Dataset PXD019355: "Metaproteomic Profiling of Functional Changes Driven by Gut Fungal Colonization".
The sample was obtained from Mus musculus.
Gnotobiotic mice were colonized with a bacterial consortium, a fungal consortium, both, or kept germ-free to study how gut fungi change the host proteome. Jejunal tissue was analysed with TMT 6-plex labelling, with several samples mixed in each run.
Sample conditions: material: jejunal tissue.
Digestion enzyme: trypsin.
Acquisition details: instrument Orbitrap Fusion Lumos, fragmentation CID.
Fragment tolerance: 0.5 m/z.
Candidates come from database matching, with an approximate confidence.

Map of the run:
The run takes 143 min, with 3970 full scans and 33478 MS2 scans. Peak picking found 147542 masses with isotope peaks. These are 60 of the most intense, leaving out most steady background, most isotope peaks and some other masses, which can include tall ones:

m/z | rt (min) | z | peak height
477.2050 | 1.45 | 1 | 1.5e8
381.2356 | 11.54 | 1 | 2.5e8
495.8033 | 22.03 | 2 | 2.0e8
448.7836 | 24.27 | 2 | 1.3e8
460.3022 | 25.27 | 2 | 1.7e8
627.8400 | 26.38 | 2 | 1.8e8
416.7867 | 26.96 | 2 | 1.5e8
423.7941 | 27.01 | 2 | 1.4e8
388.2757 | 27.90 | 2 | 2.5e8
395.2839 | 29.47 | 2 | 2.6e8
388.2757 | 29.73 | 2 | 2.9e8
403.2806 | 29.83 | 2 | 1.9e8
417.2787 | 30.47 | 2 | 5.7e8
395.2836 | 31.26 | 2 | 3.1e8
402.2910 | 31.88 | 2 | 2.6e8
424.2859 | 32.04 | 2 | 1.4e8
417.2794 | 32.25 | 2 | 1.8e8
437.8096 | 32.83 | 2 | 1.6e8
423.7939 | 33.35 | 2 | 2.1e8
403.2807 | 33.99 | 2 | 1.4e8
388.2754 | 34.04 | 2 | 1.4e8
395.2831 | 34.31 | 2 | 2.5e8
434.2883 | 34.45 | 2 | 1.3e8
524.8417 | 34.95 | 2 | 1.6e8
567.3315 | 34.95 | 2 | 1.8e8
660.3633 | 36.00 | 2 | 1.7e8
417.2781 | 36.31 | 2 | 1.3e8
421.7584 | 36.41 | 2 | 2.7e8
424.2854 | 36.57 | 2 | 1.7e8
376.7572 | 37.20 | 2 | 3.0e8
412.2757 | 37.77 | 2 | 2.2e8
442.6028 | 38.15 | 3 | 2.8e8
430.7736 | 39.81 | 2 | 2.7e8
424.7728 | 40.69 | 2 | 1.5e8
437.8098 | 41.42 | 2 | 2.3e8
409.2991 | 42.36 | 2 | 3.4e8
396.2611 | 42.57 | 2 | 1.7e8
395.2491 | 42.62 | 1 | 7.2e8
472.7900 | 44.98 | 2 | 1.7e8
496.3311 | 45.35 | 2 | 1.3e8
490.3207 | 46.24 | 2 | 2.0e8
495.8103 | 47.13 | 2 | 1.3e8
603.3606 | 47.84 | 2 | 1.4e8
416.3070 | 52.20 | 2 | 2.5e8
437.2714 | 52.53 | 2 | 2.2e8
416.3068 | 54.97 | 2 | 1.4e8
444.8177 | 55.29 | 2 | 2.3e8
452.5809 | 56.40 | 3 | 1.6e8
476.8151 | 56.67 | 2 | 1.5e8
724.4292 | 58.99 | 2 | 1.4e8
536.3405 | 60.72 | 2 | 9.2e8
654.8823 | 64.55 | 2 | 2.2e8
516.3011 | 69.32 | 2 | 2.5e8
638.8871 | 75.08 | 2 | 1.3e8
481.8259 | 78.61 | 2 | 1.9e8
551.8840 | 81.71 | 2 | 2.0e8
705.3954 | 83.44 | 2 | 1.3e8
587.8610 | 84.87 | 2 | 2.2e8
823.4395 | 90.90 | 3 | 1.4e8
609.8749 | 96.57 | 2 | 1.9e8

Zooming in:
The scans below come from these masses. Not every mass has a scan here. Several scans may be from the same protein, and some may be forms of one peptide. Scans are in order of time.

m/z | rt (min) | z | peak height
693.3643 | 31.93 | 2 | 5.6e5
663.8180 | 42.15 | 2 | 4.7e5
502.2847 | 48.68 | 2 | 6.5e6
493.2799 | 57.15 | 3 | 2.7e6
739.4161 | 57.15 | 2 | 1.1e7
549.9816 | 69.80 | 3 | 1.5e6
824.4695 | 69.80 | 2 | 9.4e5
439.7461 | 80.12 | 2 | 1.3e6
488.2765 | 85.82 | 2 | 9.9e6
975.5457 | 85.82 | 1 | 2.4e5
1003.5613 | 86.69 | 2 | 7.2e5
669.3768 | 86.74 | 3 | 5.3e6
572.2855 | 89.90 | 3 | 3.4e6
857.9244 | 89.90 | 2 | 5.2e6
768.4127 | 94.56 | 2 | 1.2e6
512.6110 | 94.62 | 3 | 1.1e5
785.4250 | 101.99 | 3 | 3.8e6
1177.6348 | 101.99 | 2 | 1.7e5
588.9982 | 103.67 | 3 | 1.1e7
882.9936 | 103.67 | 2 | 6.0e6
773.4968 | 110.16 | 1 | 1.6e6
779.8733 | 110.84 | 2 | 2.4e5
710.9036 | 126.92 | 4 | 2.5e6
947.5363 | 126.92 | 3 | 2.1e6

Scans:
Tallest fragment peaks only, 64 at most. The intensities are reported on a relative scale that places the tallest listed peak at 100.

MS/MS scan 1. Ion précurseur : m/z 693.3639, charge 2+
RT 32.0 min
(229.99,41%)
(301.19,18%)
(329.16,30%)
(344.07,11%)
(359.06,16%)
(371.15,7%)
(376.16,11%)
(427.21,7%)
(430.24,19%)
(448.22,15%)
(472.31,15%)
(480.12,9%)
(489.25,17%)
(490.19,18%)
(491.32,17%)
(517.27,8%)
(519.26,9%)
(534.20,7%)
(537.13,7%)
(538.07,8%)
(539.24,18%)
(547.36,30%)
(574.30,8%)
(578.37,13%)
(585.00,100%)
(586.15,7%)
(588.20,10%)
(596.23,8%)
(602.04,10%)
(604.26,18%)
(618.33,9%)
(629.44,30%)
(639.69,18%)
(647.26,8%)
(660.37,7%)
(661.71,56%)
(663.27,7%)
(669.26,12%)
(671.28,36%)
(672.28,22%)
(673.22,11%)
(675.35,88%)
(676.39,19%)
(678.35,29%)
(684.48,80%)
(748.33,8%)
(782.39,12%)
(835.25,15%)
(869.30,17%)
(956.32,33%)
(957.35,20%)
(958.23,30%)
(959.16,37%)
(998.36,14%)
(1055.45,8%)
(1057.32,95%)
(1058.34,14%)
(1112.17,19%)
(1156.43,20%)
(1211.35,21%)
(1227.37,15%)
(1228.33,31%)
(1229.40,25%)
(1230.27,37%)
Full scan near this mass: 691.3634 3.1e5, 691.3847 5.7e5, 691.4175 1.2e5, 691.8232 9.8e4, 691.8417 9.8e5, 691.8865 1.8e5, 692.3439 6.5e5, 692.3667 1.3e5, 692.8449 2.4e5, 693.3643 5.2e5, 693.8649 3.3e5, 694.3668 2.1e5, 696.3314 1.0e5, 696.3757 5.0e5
Top hit: (tmt)-VTSSSGSYGGVR - 99%
Protein: Keratin, type I cytoskeletal 19 (Krt19, P19001) (or a close relative)
Ions assigned:
(229.99,41%) ?
(301.19,18%) a1
(329.16,30%) b1
(344.07,11%) ?
(359.06,16%) ?
(371.15,7%) y4-NH3
(376.16,11%) ?
(427.21,7%) ?
(430.24,19%) b2
(448.22,15%) ?
(472.31,15%) ?
(480.12,9%) ?
(489.25,17%) a3
(490.19,18%) ?
(491.32,17%) ?
(517.27,8%) b3
(519.26,9%) ?
(534.20,7%) y5-NH3
(537.13,7%) ?
(538.07,8%) ?
(539.24,18%) ?
(547.36,30%) ?
(574.30,8%) ?
(578.37,13%) ?
(585.00,100%) ?
(586.15,7%) ?
(588.20,10%) ?
(596.23,8%) ?
(602.04,10%) ?
(604.26,18%) b4
(618.33,9%) ?
(629.44,30%) ?
(639.69,18%) ?
(647.26,8%) ?
(660.37,7%) ?
(661.71,56%) ?
(663.27,7%) a5
(669.26,12%) ?
(671.28,36%) ?
(672.28,22%) ?
(673.22,11%) ?
(675.35,88%) ?
(676.39,19%) ?
(678.35,29%) ?
(684.48,80%) p-H2O 2+
(748.33,8%) b6
(782.39,12%) y8
(835.25,15%) b7
(869.30,17%) y9
(956.32,33%) y10
(957.35,20%) y10 M+1
(958.23,30%) ?
(959.16,37%) ?
(998.36,14%) b8
(1055.45,8%) b9
(1057.32,95%) y11
(1058.34,14%) y11 M+1
(1112.17,19%) ?
(1156.43,20%) ?
(1211.35,21%) b11
(1227.37,15%) ?
(1228.33,31%) ?
(1229.40,25%) ?
(1230.27,37%) ?

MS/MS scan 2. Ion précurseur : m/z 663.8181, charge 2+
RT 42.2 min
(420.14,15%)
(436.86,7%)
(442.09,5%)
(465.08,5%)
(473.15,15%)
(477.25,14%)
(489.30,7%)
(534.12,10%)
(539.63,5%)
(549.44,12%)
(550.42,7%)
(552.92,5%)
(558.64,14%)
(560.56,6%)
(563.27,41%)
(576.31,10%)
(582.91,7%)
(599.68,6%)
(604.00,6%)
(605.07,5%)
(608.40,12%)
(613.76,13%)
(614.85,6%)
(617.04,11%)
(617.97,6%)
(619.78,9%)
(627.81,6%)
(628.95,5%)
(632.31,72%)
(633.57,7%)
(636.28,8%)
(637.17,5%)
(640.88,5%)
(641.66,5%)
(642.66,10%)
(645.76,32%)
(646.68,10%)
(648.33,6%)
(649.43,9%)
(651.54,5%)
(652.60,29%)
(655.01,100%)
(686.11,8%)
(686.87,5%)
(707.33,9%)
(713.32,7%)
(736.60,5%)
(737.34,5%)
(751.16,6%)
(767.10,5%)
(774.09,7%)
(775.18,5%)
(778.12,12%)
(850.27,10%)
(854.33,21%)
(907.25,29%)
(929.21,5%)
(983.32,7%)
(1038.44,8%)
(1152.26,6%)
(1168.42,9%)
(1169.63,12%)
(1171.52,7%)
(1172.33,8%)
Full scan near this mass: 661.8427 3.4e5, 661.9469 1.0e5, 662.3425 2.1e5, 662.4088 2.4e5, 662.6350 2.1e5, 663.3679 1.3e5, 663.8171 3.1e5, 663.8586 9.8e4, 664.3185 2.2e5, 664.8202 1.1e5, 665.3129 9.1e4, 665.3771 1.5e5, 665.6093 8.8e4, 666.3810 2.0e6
Top hit: (tmt)-NESFAEMNR - 99%
Protein: Cytochrome c oxidase subunit 4 isoform 1, mitochondrial (Cox4i1, P19783)
Ions assigned:
(420.14,15%) y3
(436.86,7%) ?
(442.09,5%) ?
(465.08,5%) ?
(473.15,15%) b2
(477.25,14%) ?
(489.30,7%) ?
(534.12,10%) ?
(539.63,5%) ?
(549.44,12%) ?
(550.42,7%) ?
(552.92,5%) ?
(558.64,14%) ?
(560.56,6%) ?
(563.27,41%) ?
(576.31,10%) ?
(582.91,7%) ?
(599.68,6%) ?
(604.00,6%) ?
(605.07,5%) ?
(608.40,12%) ?
(613.76,13%) ?
(614.85,6%) ?
(617.04,11%) ?
(617.97,6%) ?
(619.78,9%) ?
(627.81,6%) ?
(628.95,5%) ?
(632.31,72%) ?
(633.57,7%) ?
(636.28,8%) ?
(637.17,5%) ?
(640.88,5%) ?
(641.66,5%) ?
(642.66,10%) ?
(645.76,32%) ?
(646.68,10%) ?
(648.33,6%) ?
(649.43,9%) ?
(651.54,5%) ?
(652.60,29%) ?
(655.01,100%) p-H2O 2+
(686.11,8%) ?
(686.87,5%) ?
(707.33,9%) b4
(713.32,7%) ?
(736.60,5%) ?
(737.34,5%) ?
(751.16,6%) ?
(767.10,5%) ?
(774.09,7%) ?
(775.18,5%) ?
(778.12,12%) b5
(850.27,10%) ?
(854.33,21%) y7
(907.25,29%) b6
(929.21,5%) ?
(983.32,7%) y8
(1038.44,8%) b7
(1152.26,6%) ?
(1168.42,9%) ?
(1169.63,12%) ?
(1171.52,7%) ?
(1172.33,8%) ?

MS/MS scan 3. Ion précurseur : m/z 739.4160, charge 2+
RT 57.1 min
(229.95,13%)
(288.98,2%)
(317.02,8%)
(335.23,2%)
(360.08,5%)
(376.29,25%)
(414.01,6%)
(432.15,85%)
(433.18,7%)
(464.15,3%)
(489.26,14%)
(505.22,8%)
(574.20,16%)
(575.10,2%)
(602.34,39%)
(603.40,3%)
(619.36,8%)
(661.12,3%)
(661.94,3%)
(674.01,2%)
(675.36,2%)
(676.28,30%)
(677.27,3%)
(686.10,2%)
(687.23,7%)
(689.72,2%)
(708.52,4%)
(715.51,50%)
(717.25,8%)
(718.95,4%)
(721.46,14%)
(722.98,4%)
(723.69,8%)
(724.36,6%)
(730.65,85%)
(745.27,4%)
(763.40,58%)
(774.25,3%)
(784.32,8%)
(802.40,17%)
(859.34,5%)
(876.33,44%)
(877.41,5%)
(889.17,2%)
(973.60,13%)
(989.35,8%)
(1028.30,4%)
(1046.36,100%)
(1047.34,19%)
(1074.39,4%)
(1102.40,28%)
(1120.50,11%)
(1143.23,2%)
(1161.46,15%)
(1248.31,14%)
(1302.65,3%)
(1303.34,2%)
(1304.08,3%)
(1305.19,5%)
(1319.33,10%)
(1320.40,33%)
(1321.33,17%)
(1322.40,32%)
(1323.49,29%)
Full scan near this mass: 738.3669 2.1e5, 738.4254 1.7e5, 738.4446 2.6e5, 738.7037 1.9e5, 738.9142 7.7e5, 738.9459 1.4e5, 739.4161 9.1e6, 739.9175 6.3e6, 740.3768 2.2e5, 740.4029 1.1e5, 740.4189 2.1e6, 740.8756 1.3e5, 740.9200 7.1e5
Top hit: (tmt)-SDGLLSGNEK(tmt) - 99%
Protein: Keratin, type I cytoskeletal 19 (Krt19, P19001) (or a close relative)
Ions assigned:
(229.95,13%) ?
(288.98,2%) ?
(317.02,8%) b1
(335.23,2%) ?
(360.08,5%) ?
(376.29,25%) y1
(414.01,6%) ?
(432.15,85%) b2
(433.18,7%) b2 M+1
(464.15,3%) ?
(489.26,14%) b3
(505.22,8%) y2
(574.20,16%) a4
(575.10,2%) ?
(602.34,39%) b4
(603.40,3%) b4 M+1
(619.36,8%) y3
(661.12,3%) ?
(661.94,3%) ?
(674.01,2%) ?
(675.36,2%) ?
(676.28,30%) y4
(677.27,3%) y4 M+1
(686.10,2%) ?
(687.23,7%) ?
(689.72,2%) ?
(708.52,4%) ?
(715.51,50%) b5
(717.25,8%) ?
(718.95,4%) ?
(721.46,14%) ?
(722.98,4%) ?
(723.69,8%) ?
(724.36,6%) ?
(730.65,85%) p-H2O 2+
(745.27,4%) y5-H2O
(763.40,58%) y5
(774.25,3%) ?
(784.32,8%) b6-H2O
(802.40,17%) b6
(859.34,5%) ?
(876.33,44%) y6
(877.41,5%) y6 M+1
(889.17,2%) ?
(973.60,13%) b8
(989.35,8%) y7
(1028.30,4%) ?
(1046.36,100%) y8
(1047.34,19%) y8 M+1
(1074.39,4%) ?
(1102.40,28%) b9
(1120.50,11%) ?
(1143.23,2%) ?
(1161.46,15%) y9
(1248.31,14%) ?
(1302.65,3%) ?
(1303.34,2%) ?
(1304.08,3%) ?
(1305.19,5%) ?
(1319.33,10%) ?
(1320.40,33%) ?
(1321.33,17%) ?
(1322.40,32%) ?
(1323.49,29%) ?

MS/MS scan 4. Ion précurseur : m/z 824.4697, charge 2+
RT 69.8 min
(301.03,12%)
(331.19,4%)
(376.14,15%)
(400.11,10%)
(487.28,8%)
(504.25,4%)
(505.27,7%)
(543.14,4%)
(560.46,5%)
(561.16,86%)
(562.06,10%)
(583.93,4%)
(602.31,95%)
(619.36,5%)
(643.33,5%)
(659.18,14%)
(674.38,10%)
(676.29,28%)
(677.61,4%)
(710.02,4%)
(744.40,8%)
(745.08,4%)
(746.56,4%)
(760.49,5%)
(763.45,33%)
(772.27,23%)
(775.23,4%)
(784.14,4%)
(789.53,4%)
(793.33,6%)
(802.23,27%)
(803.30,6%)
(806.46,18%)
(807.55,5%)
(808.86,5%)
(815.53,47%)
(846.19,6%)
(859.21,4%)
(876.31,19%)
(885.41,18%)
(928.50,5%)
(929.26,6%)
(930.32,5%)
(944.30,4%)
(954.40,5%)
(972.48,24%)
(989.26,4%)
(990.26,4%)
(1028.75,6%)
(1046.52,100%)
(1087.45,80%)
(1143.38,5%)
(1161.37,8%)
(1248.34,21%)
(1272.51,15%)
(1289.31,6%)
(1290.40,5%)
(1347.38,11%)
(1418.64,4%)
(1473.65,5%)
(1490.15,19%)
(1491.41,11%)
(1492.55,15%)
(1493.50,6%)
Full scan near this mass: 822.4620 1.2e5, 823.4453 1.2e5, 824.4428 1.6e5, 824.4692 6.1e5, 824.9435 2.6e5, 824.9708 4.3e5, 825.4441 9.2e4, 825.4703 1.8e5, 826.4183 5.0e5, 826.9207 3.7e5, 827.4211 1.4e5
Compared with scan 3, the neutral mass is about 170.11 Da heavier. Shared peaks include scan 3's y1, y2, y3, y4, y5, y6, y8 and y9. Shifted by that mass: that scan's b1 to 487.28 (b3 here), b2 to 602.31 (b4 here), b3 to 659.18 (b5 here), b4 to 772.27 (b6 here), b5 to 885.41 (b7 here).
Top hit: (tmt)-AVSDGLLSGNEK(tmt) - 99%
Protein: Keratin, type I cytoskeletal 19 (Krt19, P19001) (or a close relative)
Ions assigned:
(301.03,12%) b1
(331.19,4%) ?
(376.14,15%) y1
(400.11,10%) b2
(487.28,8%) b3
(504.25,4%) ?
(505.27,7%) y2
(543.14,4%) ?
(560.46,5%) ?
(561.16,86%) ?
(562.06,10%) ?
(583.93,4%) ?
(602.31,95%) b4
(619.36,5%) y3
(643.33,5%) ?
(659.18,14%) b5
(674.38,10%) y11 2+
(676.29,28%) y4
(677.61,4%) ?
(710.02,4%) ?
(744.40,8%) a6
(745.08,4%) ?
(746.56,4%) ?
(760.49,5%) ?
(763.45,33%) y5
(772.27,23%) b6
(775.23,4%) ?
(784.14,4%) ?
(789.53,4%) ?
(793.33,6%) ?
(802.23,27%) ?
(803.30,6%) ?
(806.46,18%) ?
(807.55,5%) ?
(808.86,5%) ?
(815.53,47%) p-H2O 2+
(846.19,6%) ?
(859.21,4%) ?
(876.31,19%) y6
(885.41,18%) b7
(928.50,5%) ?
(929.26,6%) ?
(930.32,5%) ?
(944.30,4%) ?
(954.40,5%) b8-H2O
(972.48,24%) b8
(989.26,4%) ?
(990.26,4%) ?
(1028.75,6%) ?
(1046.52,100%) y8
(1087.45,80%) ?
(1143.38,5%) ?
(1161.37,8%) y9
(1248.34,21%) y10
(1272.51,15%) b11
(1289.31,6%) ?
(1290.40,5%) ?
(1347.38,11%) ?
(1418.64,4%) ?
(1473.65,5%) ?
(1490.15,19%) ?
(1491.41,11%) ?
(1492.55,15%) ?
(1493.50,6%) ?

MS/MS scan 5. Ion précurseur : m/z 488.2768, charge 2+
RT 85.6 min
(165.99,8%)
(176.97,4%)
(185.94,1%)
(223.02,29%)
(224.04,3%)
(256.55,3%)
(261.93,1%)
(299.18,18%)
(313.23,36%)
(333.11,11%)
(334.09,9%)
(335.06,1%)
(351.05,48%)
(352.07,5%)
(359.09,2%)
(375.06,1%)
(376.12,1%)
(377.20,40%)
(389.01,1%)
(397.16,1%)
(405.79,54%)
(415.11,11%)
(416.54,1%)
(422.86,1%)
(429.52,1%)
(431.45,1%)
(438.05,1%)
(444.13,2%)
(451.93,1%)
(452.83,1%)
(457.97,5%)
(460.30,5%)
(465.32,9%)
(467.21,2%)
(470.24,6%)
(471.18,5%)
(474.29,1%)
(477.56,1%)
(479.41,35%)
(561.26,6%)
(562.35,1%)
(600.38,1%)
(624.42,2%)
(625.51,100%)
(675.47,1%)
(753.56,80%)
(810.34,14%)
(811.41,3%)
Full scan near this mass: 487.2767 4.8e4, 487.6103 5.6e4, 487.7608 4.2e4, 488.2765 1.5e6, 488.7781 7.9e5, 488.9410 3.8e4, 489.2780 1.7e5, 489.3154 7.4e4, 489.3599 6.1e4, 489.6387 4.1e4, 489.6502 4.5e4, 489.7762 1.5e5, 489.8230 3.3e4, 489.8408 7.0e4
Top hit: (tmt)-ANPIQGF - 99%
Protein: Cytochrome c oxidase subunit 4 isoform 1, mitochondrial (Cox4i1, P19783)
Ions assigned:
(165.99,8%) y1
(176.97,4%) ?
(185.94,1%) ?
(223.02,29%) y2
(224.04,3%) ?
(256.55,3%) ?
(261.93,1%) ?
(299.18,18%) ?
(313.23,36%) ?
(333.11,11%) y3-H2O
(334.09,9%) ?
(335.06,1%) ?
(351.05,48%) y3
(352.07,5%) y3 M+1
(359.09,2%) ?
(375.06,1%) ?
(376.12,1%) ?
(377.20,40%) ?
(389.01,1%) ?
(397.16,1%) ?
(405.79,54%) ?
(415.11,11%) b2
(416.54,1%) ?
(422.86,1%) ?
(429.52,1%) ?
(431.45,1%) ?
(438.05,1%) ?
(444.13,2%) ?
(451.93,1%) ?
(452.83,1%) ?
(457.97,5%) ?
(460.30,5%) ?
(465.32,9%) ?
(467.21,2%) ?
(470.24,6%) ?
(471.18,5%) ?
(474.29,1%) ?
(477.56,1%) ?
(479.41,35%) p-H2O 2+
(561.26,6%) y5
(562.35,1%) y5 M+1
(600.38,1%) ?
(624.42,2%) ?
(625.51,100%) ?
(675.47,1%) ?
(753.56,80%) b5
(810.34,14%) b6
(811.41,3%) b6 M+1

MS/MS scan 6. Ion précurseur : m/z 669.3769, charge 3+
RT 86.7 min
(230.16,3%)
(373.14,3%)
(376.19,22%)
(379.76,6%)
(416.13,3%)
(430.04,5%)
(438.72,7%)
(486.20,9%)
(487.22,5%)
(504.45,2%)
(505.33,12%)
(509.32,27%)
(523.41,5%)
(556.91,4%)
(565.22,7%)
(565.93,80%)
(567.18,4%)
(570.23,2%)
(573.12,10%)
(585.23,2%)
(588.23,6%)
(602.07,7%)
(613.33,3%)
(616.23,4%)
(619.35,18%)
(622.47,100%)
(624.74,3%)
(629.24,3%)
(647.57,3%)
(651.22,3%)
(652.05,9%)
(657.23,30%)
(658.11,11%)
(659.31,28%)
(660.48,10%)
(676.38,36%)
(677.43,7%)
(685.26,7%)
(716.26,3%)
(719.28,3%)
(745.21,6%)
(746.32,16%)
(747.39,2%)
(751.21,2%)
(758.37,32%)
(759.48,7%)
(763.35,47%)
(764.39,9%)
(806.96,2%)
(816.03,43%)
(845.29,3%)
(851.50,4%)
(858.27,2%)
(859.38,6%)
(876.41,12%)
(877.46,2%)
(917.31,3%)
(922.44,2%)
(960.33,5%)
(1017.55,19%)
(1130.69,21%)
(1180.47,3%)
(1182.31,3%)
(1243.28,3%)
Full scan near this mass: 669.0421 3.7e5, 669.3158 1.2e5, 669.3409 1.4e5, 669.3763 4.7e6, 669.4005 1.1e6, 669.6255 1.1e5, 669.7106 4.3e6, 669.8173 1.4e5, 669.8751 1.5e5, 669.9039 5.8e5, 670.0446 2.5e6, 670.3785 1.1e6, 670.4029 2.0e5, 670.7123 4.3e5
Compared with scan 4, the neutral mass is about 358.18 Da heavier. The peaks in common include that scan's y1, y2, y3, y4, y5 and y6. Shifted by that mass: that scan's b1 to 659.31 (b5 here), b2 to 758.37 (b6 here), b5 to 1017.55 (b9 here), b6 to 1130.69 (b10 here).
Top hit: (tmt)-SGTLAVSDGLLSGNEK(tmt) - 99%
Protein: Keratin, type I cytoskeletal 19 (Krt19, P19001) (or a close relative)
Ions assigned:
(230.16,3%) ?
(373.14,3%) ?
(376.19,22%) y1
(379.76,6%) ?
(416.13,3%) ?
(430.04,5%) ?
(438.72,7%) y6 2+
(486.20,9%) ?
(487.22,5%) ?
(504.45,2%) ?
(505.33,12%) y2
(509.32,27%) b9 2+
(523.41,5%) ?
(556.91,4%) ?
(565.22,7%) ?
(565.93,80%) b10 2+
(567.18,4%) ?
(570.23,2%) b4-H2O
(573.12,10%) ?
(585.23,2%) ?
(588.23,6%) b4
(602.07,7%) ?
(613.33,3%) b11-H2O 2+
(616.23,4%) ?
(619.35,18%) y3
(622.47,100%) b11 2+
(624.74,3%) y10 2+
(629.24,3%) ?
(647.57,3%) ?
(651.22,3%) ?
(652.05,9%) ?
(657.23,30%) ?
(658.11,11%) ?
(659.31,28%) b5
(660.48,10%) b5 M+1
(676.38,36%) y4
(677.43,7%) y4 M+1
(685.26,7%) ?
(716.26,3%) ?
(719.28,3%) ?
(745.21,6%) ?
(746.32,16%) y5-NH3
(747.39,2%) y5-NH3 M+1
(751.21,2%) ?
(758.37,32%) b6
(759.48,7%) b6 M+1
(763.35,47%) y5
(764.39,9%) y5 M+1
(806.96,2%) b15-H2O 2+
(816.03,43%) b15 2+
(845.29,3%) ?
(851.50,4%) ?
(858.27,2%) ?
(859.38,6%) ?
(876.41,12%) y6
(877.46,2%) y6 M+1
(917.31,3%) ?
(922.44,2%) ?
(960.33,5%) ?
(1017.55,19%) b9
(1130.69,21%) b10
(1180.47,3%) ?
(1182.31,3%) ?
(1243.28,3%) ?

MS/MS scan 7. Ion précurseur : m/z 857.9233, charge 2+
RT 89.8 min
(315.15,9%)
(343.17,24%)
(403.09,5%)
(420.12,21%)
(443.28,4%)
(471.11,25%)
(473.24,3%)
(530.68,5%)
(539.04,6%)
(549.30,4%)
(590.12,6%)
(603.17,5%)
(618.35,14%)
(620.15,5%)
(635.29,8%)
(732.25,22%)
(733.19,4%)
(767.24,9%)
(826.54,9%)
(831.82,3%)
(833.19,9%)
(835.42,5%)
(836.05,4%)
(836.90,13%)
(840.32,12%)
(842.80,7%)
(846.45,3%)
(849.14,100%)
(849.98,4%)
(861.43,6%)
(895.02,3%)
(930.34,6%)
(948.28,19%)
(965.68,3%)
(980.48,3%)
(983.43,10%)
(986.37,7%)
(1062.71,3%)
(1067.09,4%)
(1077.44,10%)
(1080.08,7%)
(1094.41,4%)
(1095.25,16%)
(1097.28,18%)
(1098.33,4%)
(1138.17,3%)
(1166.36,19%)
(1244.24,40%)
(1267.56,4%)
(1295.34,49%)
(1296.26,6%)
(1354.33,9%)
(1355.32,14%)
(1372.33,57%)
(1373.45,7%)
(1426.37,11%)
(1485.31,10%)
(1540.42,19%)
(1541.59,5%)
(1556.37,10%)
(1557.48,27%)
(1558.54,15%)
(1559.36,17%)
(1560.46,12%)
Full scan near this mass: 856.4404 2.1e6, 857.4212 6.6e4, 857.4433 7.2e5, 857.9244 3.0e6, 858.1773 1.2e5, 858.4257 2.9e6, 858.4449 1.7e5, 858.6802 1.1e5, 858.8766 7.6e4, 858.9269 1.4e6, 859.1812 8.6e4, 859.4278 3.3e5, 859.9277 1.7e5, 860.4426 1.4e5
Compared with scan 2, the neutral mass is about 388.21 Da heavier. Recurring here: that scan's y3 and y8. Shifted by that mass: that scan's b2 to 861.43 (b5 here), b4 to 1095.25 (b7 here), b5 to 1166.36 (b8 here), b6 to 1295.34 (b9 here), b7 to 1426.37 (b10 here).
Top hit: (tmt)-IQFNESFAEMNR - 99%
Protein: Cytochrome c oxidase subunit 4 isoform 1, mitochondrial (Cox4i1, P19783)
Ions assigned:
(315.15,9%) a1
(343.17,24%) b1
(403.09,5%) y3-NH3
(420.12,21%) y3
(443.28,4%) a2
(471.11,25%) b2
(473.24,3%) ?
(530.68,5%) ?
(539.04,6%) ?
(549.30,4%) ?
(590.12,6%) a3
(603.17,5%) y5-NH3
(618.35,14%) b3
(620.15,5%) y5
(635.29,8%) ?
(732.25,22%) b4
(733.19,4%) b4 M+1
(767.24,9%) y6
(826.54,9%) ?
(831.82,3%) ?
(833.19,9%) a5
(835.42,5%) ?
(836.05,4%) y7-H2O
(836.90,13%) ?
(840.32,12%) ?
(842.80,7%) ?
(846.45,3%) ?
(849.14,100%) p-H2O 2+
(849.98,4%) ?
(861.43,6%) b5
(895.02,3%) ?
(930.34,6%) b6-H2O
(948.28,19%) b6
(965.68,3%) ?
(980.48,3%) ?
(983.43,10%) y8
(986.37,7%) ?
(1062.71,3%) ?
(1067.09,4%) ?
(1077.44,10%) b7-H2O
(1080.08,7%) ?
(1094.41,4%) ?
(1095.25,16%) b7
(1097.28,18%) y9
(1098.33,4%) y9 M+1
(1138.17,3%) ?
(1166.36,19%) b8
(1244.24,40%) y10
(1267.56,4%) ?
(1295.34,49%) b9
(1296.26,6%) b9 M+1
(1354.33,9%) y11-H2O
(1355.32,14%) y11-NH3
(1372.33,57%) y11
(1373.45,7%) y11 M+1
(1426.37,11%) b10
(1485.31,10%) ?
(1540.42,19%) b11
(1541.59,5%) b11 M+1
(1556.37,10%) ?
(1557.48,27%) ?
(1558.54,15%) ?
(1559.36,17%) ?
(1560.46,12%) ?

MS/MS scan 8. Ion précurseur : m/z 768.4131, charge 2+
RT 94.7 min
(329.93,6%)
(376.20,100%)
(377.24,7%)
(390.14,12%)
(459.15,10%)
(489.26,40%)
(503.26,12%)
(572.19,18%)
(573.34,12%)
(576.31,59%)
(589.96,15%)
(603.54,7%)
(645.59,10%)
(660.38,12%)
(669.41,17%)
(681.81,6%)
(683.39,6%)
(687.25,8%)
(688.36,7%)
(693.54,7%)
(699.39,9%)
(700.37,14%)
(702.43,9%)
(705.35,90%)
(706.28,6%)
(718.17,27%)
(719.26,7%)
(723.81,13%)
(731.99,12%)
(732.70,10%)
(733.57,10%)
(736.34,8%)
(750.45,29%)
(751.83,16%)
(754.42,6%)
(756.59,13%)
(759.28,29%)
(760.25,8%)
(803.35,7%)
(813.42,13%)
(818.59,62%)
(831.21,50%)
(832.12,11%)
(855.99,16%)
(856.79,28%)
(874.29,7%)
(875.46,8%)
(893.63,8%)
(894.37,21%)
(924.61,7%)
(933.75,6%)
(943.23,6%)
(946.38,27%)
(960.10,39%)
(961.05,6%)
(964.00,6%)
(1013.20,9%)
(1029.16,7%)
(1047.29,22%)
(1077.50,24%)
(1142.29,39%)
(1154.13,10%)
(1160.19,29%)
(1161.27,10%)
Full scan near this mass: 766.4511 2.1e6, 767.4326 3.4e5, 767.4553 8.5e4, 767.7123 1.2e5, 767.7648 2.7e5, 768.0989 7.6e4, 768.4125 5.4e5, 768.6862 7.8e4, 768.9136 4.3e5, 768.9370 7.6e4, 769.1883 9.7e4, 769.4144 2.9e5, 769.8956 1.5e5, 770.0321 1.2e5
Top hit: TDLEMQIESLK(tmt) - 99%
Protein: Keratin, type I cytoskeletal 19 (Krt19, P19001) (or a close relative)
Ions assigned:
(329.93,6%) b3
(376.20,100%) y1
(377.24,7%) y1 M+1
(390.14,12%) ?
(459.15,10%) b4
(489.26,40%) y2
(503.26,12%) ?
(572.19,18%) b5-H2O
(573.34,12%) ?
(576.31,59%) y3
(589.96,15%) b5
(603.54,7%) ?
(645.59,10%) ?
(660.38,12%) y9 2+
(669.41,17%) ?
(681.81,6%) ?
(683.39,6%) ?
(687.25,8%) y4-H2O
(688.36,7%) ?
(693.54,7%) ?
(699.39,9%) ?
(700.37,14%) ?
(702.43,9%) ?
(705.35,90%) y4
(706.28,6%) y4 M+1
(718.17,27%) b6
(719.26,7%) b6 M+1
(723.81,13%) ?
(731.99,12%) ?
(732.70,10%) ?
(733.57,10%) ?
(736.34,8%) ?
(750.45,29%) ?
(751.83,16%) ?
(754.42,6%) ?
(756.59,13%) ?
(759.28,29%) p-H2O 2+
(760.25,8%) ?
(803.35,7%) a7
(813.42,13%) ?
(818.59,62%) y5
(831.21,50%) b7
(832.12,11%) b7 M+1
(855.99,16%) ?
(856.79,28%) ?
(874.29,7%) ?
(875.46,8%) ?
(893.63,8%) ?
(894.37,21%) ?
(924.61,7%) ?
(933.75,6%) ?
(943.23,6%) b8-NH3
(946.38,27%) y6
(960.10,39%) b8
(961.05,6%) b8 M+1
(964.00,6%) ?
(1013.20,9%) ?
(1029.16,7%) ?
(1047.29,22%) b9
(1077.50,24%) y7
(1142.29,39%) b10-H2O
(1154.13,10%) ?
(1160.19,29%) ?
(1161.27,10%) ?

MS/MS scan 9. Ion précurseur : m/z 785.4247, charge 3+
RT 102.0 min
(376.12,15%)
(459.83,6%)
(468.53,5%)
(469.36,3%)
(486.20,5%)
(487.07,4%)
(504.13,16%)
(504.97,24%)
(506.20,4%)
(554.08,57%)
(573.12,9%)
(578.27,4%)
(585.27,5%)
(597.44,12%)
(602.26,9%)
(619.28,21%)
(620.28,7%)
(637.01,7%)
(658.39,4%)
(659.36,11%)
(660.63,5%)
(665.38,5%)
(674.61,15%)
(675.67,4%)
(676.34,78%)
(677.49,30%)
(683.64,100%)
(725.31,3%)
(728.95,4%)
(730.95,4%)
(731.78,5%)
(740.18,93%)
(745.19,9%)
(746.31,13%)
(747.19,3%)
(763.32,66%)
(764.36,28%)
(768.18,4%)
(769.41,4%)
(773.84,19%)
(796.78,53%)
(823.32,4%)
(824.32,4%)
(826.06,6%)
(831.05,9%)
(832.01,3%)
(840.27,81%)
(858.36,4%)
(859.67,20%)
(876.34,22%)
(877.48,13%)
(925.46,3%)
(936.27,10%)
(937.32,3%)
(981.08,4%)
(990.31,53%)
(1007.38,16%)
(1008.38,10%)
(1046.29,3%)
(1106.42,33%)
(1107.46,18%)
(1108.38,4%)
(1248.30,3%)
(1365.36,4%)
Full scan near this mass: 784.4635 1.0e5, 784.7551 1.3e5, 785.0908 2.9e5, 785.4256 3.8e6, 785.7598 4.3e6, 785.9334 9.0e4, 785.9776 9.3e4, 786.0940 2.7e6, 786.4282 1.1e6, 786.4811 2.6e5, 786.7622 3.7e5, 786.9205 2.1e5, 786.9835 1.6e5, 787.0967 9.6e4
Relative to scan 6, the neutral mass is about 348.14 Da heavier. Shared peaks include that scan's y1, y3, y4, y5 and y6. Moved by the same mass, divided by the ion's charge: scan 6's b4 to 936.27 (b8 here), b5 to 1007.38 (b9 here), b6 to 1106.42 (b10 here), b9 2+ to 683.64 (b13 2+ here), b10 2+ to 740.18 (b14 2+ here).
Top hit: (tmt)-GGSFSGTLAVSDGLLSGNEK(tmt) - 99%
Protein: Keratin, type I cytoskeletal 19 (Krt19, P19001) (or a close relative)
Ions assigned:
(376.12,15%) y1
(459.83,6%) ?
(468.53,5%) ?
(469.36,3%) ?
(486.20,5%) ?
(487.07,4%) ?
(504.13,16%) b9 2+
(504.97,24%) ?
(506.20,4%) ?
(554.08,57%) b10 2+
(573.12,9%) ?
(578.27,4%) b4
(585.27,5%) ?
(597.44,12%) b11 2+
(602.26,9%) y3-NH3
(619.28,21%) y3
(620.28,7%) y3 M+1
(637.01,7%) ?
(658.39,4%) ?
(659.36,11%) ?
(660.63,5%) ?
(665.38,5%) ?
(674.61,15%) ?
(675.67,4%) ?
(676.34,78%) y4
(677.49,30%) y4 M+1
(683.64,100%) b13 2+
(725.31,3%) ?
(728.95,4%) ?
(730.95,4%) ?
(731.78,5%) ?
(740.18,93%) b14 2+
(745.19,9%) y5-H2O
(746.31,13%) y5-NH3
(747.19,3%) y5-NH3 M+1
(763.32,66%) y5
(764.36,28%) y5 M+1
(768.18,4%) ?
(769.41,4%) ?
(773.84,19%) ?
(796.78,53%) b15 2+
(823.32,4%) b7
(824.32,4%) ?
(826.06,6%) ?
(831.05,9%) b16-H2O 2+
(832.01,3%) ?
(840.27,81%) b16 2+
(858.36,4%) y6-H2O
(859.67,20%) ?
(876.34,22%) y6
(877.48,13%) y6 M+1
(925.46,3%) b18 2+
(936.27,10%) b8
(937.32,3%) b8 M+1
(981.08,4%) ?
(990.31,53%) b19 2+
(1007.38,16%) b9
(1008.38,10%) b9 M+1
(1046.29,3%) ?
(1106.42,33%) b10
(1107.46,18%) b10 M+1
(1108.38,4%) ?
(1248.30,3%) ?
(1365.36,4%) ?

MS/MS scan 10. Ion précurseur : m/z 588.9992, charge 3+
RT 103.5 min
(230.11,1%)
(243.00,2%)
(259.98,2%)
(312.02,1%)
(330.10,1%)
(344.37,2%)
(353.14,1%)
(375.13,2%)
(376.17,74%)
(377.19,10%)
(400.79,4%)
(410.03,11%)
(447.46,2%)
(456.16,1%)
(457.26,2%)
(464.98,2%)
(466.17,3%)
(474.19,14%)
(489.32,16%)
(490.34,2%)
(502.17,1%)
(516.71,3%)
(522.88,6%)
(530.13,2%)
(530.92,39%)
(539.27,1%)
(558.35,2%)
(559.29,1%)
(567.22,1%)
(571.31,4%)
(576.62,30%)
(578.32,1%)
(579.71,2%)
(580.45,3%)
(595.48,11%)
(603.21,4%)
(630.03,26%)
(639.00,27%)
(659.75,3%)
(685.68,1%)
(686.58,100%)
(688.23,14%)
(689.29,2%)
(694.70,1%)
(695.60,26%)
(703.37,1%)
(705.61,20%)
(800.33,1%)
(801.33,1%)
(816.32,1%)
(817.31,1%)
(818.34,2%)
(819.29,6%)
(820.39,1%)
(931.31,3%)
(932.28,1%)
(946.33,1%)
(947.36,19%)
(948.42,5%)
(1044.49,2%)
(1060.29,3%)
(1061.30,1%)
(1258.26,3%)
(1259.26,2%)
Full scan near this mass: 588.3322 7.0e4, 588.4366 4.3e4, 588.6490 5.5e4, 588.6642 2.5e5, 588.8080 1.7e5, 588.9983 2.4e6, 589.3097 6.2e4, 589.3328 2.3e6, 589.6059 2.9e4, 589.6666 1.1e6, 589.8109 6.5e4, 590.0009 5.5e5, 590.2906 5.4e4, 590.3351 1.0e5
Relative to scan 8, the neutral mass is about 229.16 Da heavier. The peaks in common include scan 8's y1, y2, y3, y4 and y5. Moved by the same mass: that scan's b4 to 688.23, b5 to 819.29, b6 to 947.36, b7 to 1060.29.
Top hit: (tmt)-TDLEMQIESLK(tmt) - 99%
Protein: Keratin, type I cytoskeletal 19 (Krt19, P19001) (or a close relative)
Ions assigned:
(230.11,1%) ?
(243.00,2%) ?
(259.98,2%) ?
(312.02,1%) ?
(330.10,1%) ?
(344.37,2%) ?
(353.14,1%) ?
(375.13,2%) ?
(376.17,74%) y1
(377.19,10%) y1 M+1
(400.79,4%) y5-H2O 2+
(410.03,11%) b5 2+ or y5 2+
(447.46,2%) ?
(456.16,1%) ?
(457.26,2%) ?
(464.98,2%) ?
(466.17,3%) ?
(474.19,14%) b6 2+ or y6 2+
(489.32,16%) y2
(490.34,2%) y2 M+1
(502.17,1%) ?
(516.71,3%) ?
(522.88,6%) ?
(530.13,2%) ?
(530.92,39%) b7 2+
(539.27,1%) ?
(558.35,2%) y3-H2O
(559.29,1%) ?
(567.22,1%) ?
(571.31,4%) ?
(576.62,30%) y3
(578.32,1%) ?
(579.71,2%) ?
(580.45,3%) ?
(595.48,11%) b8 2+
(603.21,4%) ?
(630.03,26%) b9-H2O 2+
(639.00,27%) b9 2+
(659.75,3%) ?
(685.68,1%) ?
(686.58,100%) b10-H2O 2+
(688.23,14%) b4
(689.29,2%) b4 M+1
(694.70,1%) ?
(695.60,26%) b10 2+
(703.37,1%) ?
(705.61,20%) y4
(800.33,1%) ?
(801.33,1%) ?
(816.32,1%) ?
(817.31,1%) ?
(818.34,2%) y5
(819.29,6%) b5
(820.39,1%) b5 M+1
(931.31,3%) ?
(932.28,1%) ?
(946.33,1%) ?
(947.36,19%) b6
(948.42,5%) b6 M+1
(1044.49,2%) ?
(1060.29,3%) b7
(1061.30,1%) b7 M+1
(1258.26,3%) ?
(1259.26,2%) ?

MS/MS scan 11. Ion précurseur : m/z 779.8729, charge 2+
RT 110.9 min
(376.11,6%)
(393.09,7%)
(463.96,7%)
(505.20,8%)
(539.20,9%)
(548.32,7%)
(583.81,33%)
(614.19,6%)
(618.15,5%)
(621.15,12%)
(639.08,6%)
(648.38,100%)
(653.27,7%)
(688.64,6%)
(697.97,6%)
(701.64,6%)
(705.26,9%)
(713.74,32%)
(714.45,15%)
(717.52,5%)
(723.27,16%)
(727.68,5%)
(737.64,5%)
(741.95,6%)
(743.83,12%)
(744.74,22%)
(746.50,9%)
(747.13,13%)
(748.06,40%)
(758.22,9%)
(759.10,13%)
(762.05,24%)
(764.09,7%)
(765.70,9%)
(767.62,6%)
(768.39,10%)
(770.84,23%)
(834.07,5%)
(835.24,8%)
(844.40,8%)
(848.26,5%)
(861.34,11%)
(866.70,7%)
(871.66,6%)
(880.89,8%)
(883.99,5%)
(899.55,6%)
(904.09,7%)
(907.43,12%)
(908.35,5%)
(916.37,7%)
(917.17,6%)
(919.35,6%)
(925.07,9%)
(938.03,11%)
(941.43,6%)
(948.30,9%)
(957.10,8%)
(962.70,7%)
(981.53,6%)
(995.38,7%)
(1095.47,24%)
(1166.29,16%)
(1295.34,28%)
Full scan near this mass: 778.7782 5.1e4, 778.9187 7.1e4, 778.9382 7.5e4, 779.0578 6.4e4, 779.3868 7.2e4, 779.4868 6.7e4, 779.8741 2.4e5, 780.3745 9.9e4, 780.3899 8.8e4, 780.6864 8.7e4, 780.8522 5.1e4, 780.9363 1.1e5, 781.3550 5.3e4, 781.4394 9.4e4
Relative to scan 7, this peptide measures about 156.10 Da lighter. Shared peaks include scan 7's b3, b5, b6, b7, b8 and b9. Shifted by that mass: scan 7's y5 to 463.96 (y4 here).
Top hit: (tmt)-IQFNESFAEMN - 99%
Protein: Cytochrome c oxidase subunit 4 isoform 1, mitochondrial (Cox4i1, P19783)
Ions assigned:
(376.11,6%) ?
(393.09,7%) y3
(463.96,7%) y4
(505.20,8%) ?
(539.20,9%) ?
(548.32,7%) ?
(583.81,33%) ?
(614.19,6%) ?
(618.15,5%) b3
(621.15,12%) ?
(639.08,6%) ?
(648.38,100%) ?
(653.27,7%) ?
(688.64,6%) ?
(697.97,6%) y6
(701.64,6%) ?
(705.26,9%) ?
(713.74,32%) ?
(714.45,15%) ?
(717.52,5%) ?
(723.27,16%) ?
(727.68,5%) ?
(737.64,5%) ?
(741.95,6%) ?
(743.83,12%) ?
(744.74,22%) ?
(746.50,9%) ?
(747.13,13%) ?
(748.06,40%) ?
(758.22,9%) ?
(759.10,13%) ?
(762.05,24%) ?
(764.09,7%) ?
(765.70,9%) ?
(767.62,6%) ?
(768.39,10%) ?
(770.84,23%) p-H2O 2+
(834.07,5%) ?
(835.24,8%) ?
(844.40,8%) b5-NH3
(848.26,5%) ?
(861.34,11%) b5
(866.70,7%) ?
(871.66,6%) ?
(880.89,8%) ?
(883.99,5%) ?
(899.55,6%) ?
(904.09,7%) ?
(907.43,12%) ?
(908.35,5%) ?
(916.37,7%) ?
(917.17,6%) ?
(919.35,6%) ?
(925.07,9%) ?
(938.03,11%) ?
(941.43,6%) ?
(948.30,9%) b6
(957.10,8%) ?
(962.70,7%) ?
(981.53,6%) ?
(995.38,7%) ?
(1095.47,24%) b7
(1166.29,16%) b8
(1295.34,28%) b9

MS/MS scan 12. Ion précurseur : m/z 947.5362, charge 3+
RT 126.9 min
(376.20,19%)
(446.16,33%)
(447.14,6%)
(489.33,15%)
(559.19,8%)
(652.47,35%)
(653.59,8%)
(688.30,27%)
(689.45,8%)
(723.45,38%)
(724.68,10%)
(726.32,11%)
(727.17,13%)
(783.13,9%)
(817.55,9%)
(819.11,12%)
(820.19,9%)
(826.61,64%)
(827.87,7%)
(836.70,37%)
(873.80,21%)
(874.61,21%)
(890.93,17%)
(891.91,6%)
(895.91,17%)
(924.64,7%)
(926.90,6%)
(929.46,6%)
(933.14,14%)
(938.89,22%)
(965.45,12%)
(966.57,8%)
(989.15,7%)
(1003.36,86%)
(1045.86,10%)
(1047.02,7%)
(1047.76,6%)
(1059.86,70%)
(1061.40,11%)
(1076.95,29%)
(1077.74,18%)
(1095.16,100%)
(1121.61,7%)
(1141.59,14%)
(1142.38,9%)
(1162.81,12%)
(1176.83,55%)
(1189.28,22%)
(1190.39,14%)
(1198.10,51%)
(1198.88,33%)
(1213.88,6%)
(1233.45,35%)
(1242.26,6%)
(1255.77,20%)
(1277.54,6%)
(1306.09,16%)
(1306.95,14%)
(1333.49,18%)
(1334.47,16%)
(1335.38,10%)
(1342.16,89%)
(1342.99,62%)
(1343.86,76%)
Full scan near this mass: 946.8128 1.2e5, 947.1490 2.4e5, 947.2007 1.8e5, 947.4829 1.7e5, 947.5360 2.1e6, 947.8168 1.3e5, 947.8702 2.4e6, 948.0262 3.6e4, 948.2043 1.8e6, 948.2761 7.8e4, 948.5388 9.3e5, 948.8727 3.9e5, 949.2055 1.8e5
Compared with scan 10, the neutral mass is about 1075.61 Da heavier. The peaks in common include that scan's b4, y1 and y2. Shifted by that mass, divided by the ion's charge: scan 10's b9 2+ to 1176.83 (b16 2+ here), b10 2+ to 1233.45 (b17 2+ here).
Top hit: (tmt)-TDLEMQIESLK(tmt)EELAYLK(tmt) - 99%
Protein: Keratin, type I cytoskeletal 19 (Krt19, P19001) (or a close relative)
Ions assigned:
(376.20,19%) y1
(446.16,33%) b2
(447.14,6%) b2 M+1
(489.33,15%) y2
(559.19,8%) b3
(652.47,35%) y3
(653.59,8%) y3 M+1
(688.30,27%) b4
(689.45,8%) b4 M+1
(723.45,38%) y4
(724.68,10%) ?
(726.32,11%) y8 2+
(727.17,13%) ?
(783.13,9%) y9 2+
(817.55,9%) y10-H2O 2+
(819.11,12%) ?
(820.19,9%) ?
(826.61,64%) y10 2+
(827.87,7%) ?
(836.70,37%) ?
(873.80,21%) b11 2+
(874.61,21%) ?
(890.93,17%) y11 2+
(891.91,6%) ?
(895.91,17%) ?
(924.64,7%) ?
(926.90,6%) ?
(929.46,6%) ?
(933.14,14%) ?
(938.89,22%) ?
(965.45,12%) y6
(966.57,8%) y6 M+1
(989.15,7%) ?
(1003.36,86%) b13 2+
(1045.86,10%) ?
(1047.02,7%) ?
(1047.76,6%) ?
(1059.86,70%) b14 2+
(1061.40,11%) ?
(1076.95,29%) y14 2+
(1077.74,18%) ?
(1095.16,100%) b15 2+
(1121.61,7%) ?
(1141.59,14%) y15 2+
(1142.38,9%) ?
(1162.81,12%) ?
(1176.83,55%) b16 2+
(1189.28,22%) y16-H2O 2+
(1190.39,14%) ?
(1198.10,51%) y16 2+
(1198.88,33%) ?
(1213.88,6%) ?
(1233.45,35%) b17 2+
(1242.26,6%) ?
(1255.77,20%) y17 2+
(1277.54,6%) ?
(1306.09,16%) ?
(1306.95,14%) ?
(1333.49,18%) ?
(1334.47,16%) ?
(1335.38,10%) ?
(1342.16,89%) ?
(1342.99,62%) ?
(1343.86,76%) ?

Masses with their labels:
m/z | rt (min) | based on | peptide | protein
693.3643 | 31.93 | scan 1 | (tmt)-VTSSSGSYGGVR | Krt19 (or a close relative)
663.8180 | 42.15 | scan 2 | (tmt)-NESFAEMNR | Cox4i1
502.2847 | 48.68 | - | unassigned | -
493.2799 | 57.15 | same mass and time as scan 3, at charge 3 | (tmt)-SDGLLSGNEK(tmt) | Krt19 (or a close relative)
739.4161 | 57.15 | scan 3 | (tmt)-SDGLLSGNEK(tmt) | Krt19 (or a close relative)
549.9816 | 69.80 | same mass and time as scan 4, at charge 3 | (tmt)-AVSDGLLSGNEK(tmt) | Krt19 (or a close relative)
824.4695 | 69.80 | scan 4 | (tmt)-AVSDGLLSGNEK(tmt) | Krt19 (or a close relative)
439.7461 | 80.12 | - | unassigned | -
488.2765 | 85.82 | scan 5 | (tmt)-ANPIQGF | Cox4i1
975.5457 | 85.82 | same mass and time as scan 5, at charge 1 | (tmt)-ANPIQGF | Cox4i1
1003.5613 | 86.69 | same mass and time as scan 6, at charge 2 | (tmt)-SGTLAVSDGLLSGNEK(tmt) | Krt19 (or a close relative)
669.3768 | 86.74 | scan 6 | (tmt)-SGTLAVSDGLLSGNEK(tmt) | Krt19 (or a close relative)
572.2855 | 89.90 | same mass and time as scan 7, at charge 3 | (tmt)-IQFNESFAEMNR | Cox4i1
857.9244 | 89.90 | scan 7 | (tmt)-IQFNESFAEMNR | Cox4i1
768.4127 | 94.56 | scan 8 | TDLEMQIESLK(tmt) | Krt19 (or a close relative)
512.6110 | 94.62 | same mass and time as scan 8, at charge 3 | TDLEMQIESLK(tmt) | Krt19 (or a close relative)
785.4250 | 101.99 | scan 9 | (tmt)-GGSFSGTLAVSDGLLSGNEK(tmt) | Krt19 (or a close relative)
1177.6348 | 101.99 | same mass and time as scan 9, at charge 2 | (tmt)-GGSFSGTLAVSDGLLSGNEK(tmt) | Krt19 (or a close relative)
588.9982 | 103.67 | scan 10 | (tmt)-TDLEMQIESLK(tmt) | Krt19 (or a close relative)
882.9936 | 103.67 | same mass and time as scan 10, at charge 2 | (tmt)-TDLEMQIESLK(tmt) | Krt19 (or a close relative)
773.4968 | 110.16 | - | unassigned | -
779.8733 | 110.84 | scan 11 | (tmt)-IQFNESFAEMN | Cox4i1
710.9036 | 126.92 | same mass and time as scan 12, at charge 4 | (tmt)-TDLEMQIESLK(tmt)EELAYLK(tmt) | Krt19 (or a close relative)
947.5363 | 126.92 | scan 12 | (tmt)-TDLEMQIESLK(tmt)EELAYLK(tmt) | Krt19 (or a close relative)

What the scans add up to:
- Scans 1, 3, 4, 6, 8, 9, 10 and 12: 7 peptides of Keratin, type I cytoskeletal 19 (Krt19, P19001). These scans cover residues 53-84 and 201-218 of its 403 residues.
- Scans 2, 5, 7 and 11: 4 peptides of Cytochrome c oxidase subunit 4 isoform 1, mitochondrial (Cox4i1, P19783). These scans cover residues 84-95 and 150-156 of its 169 residues.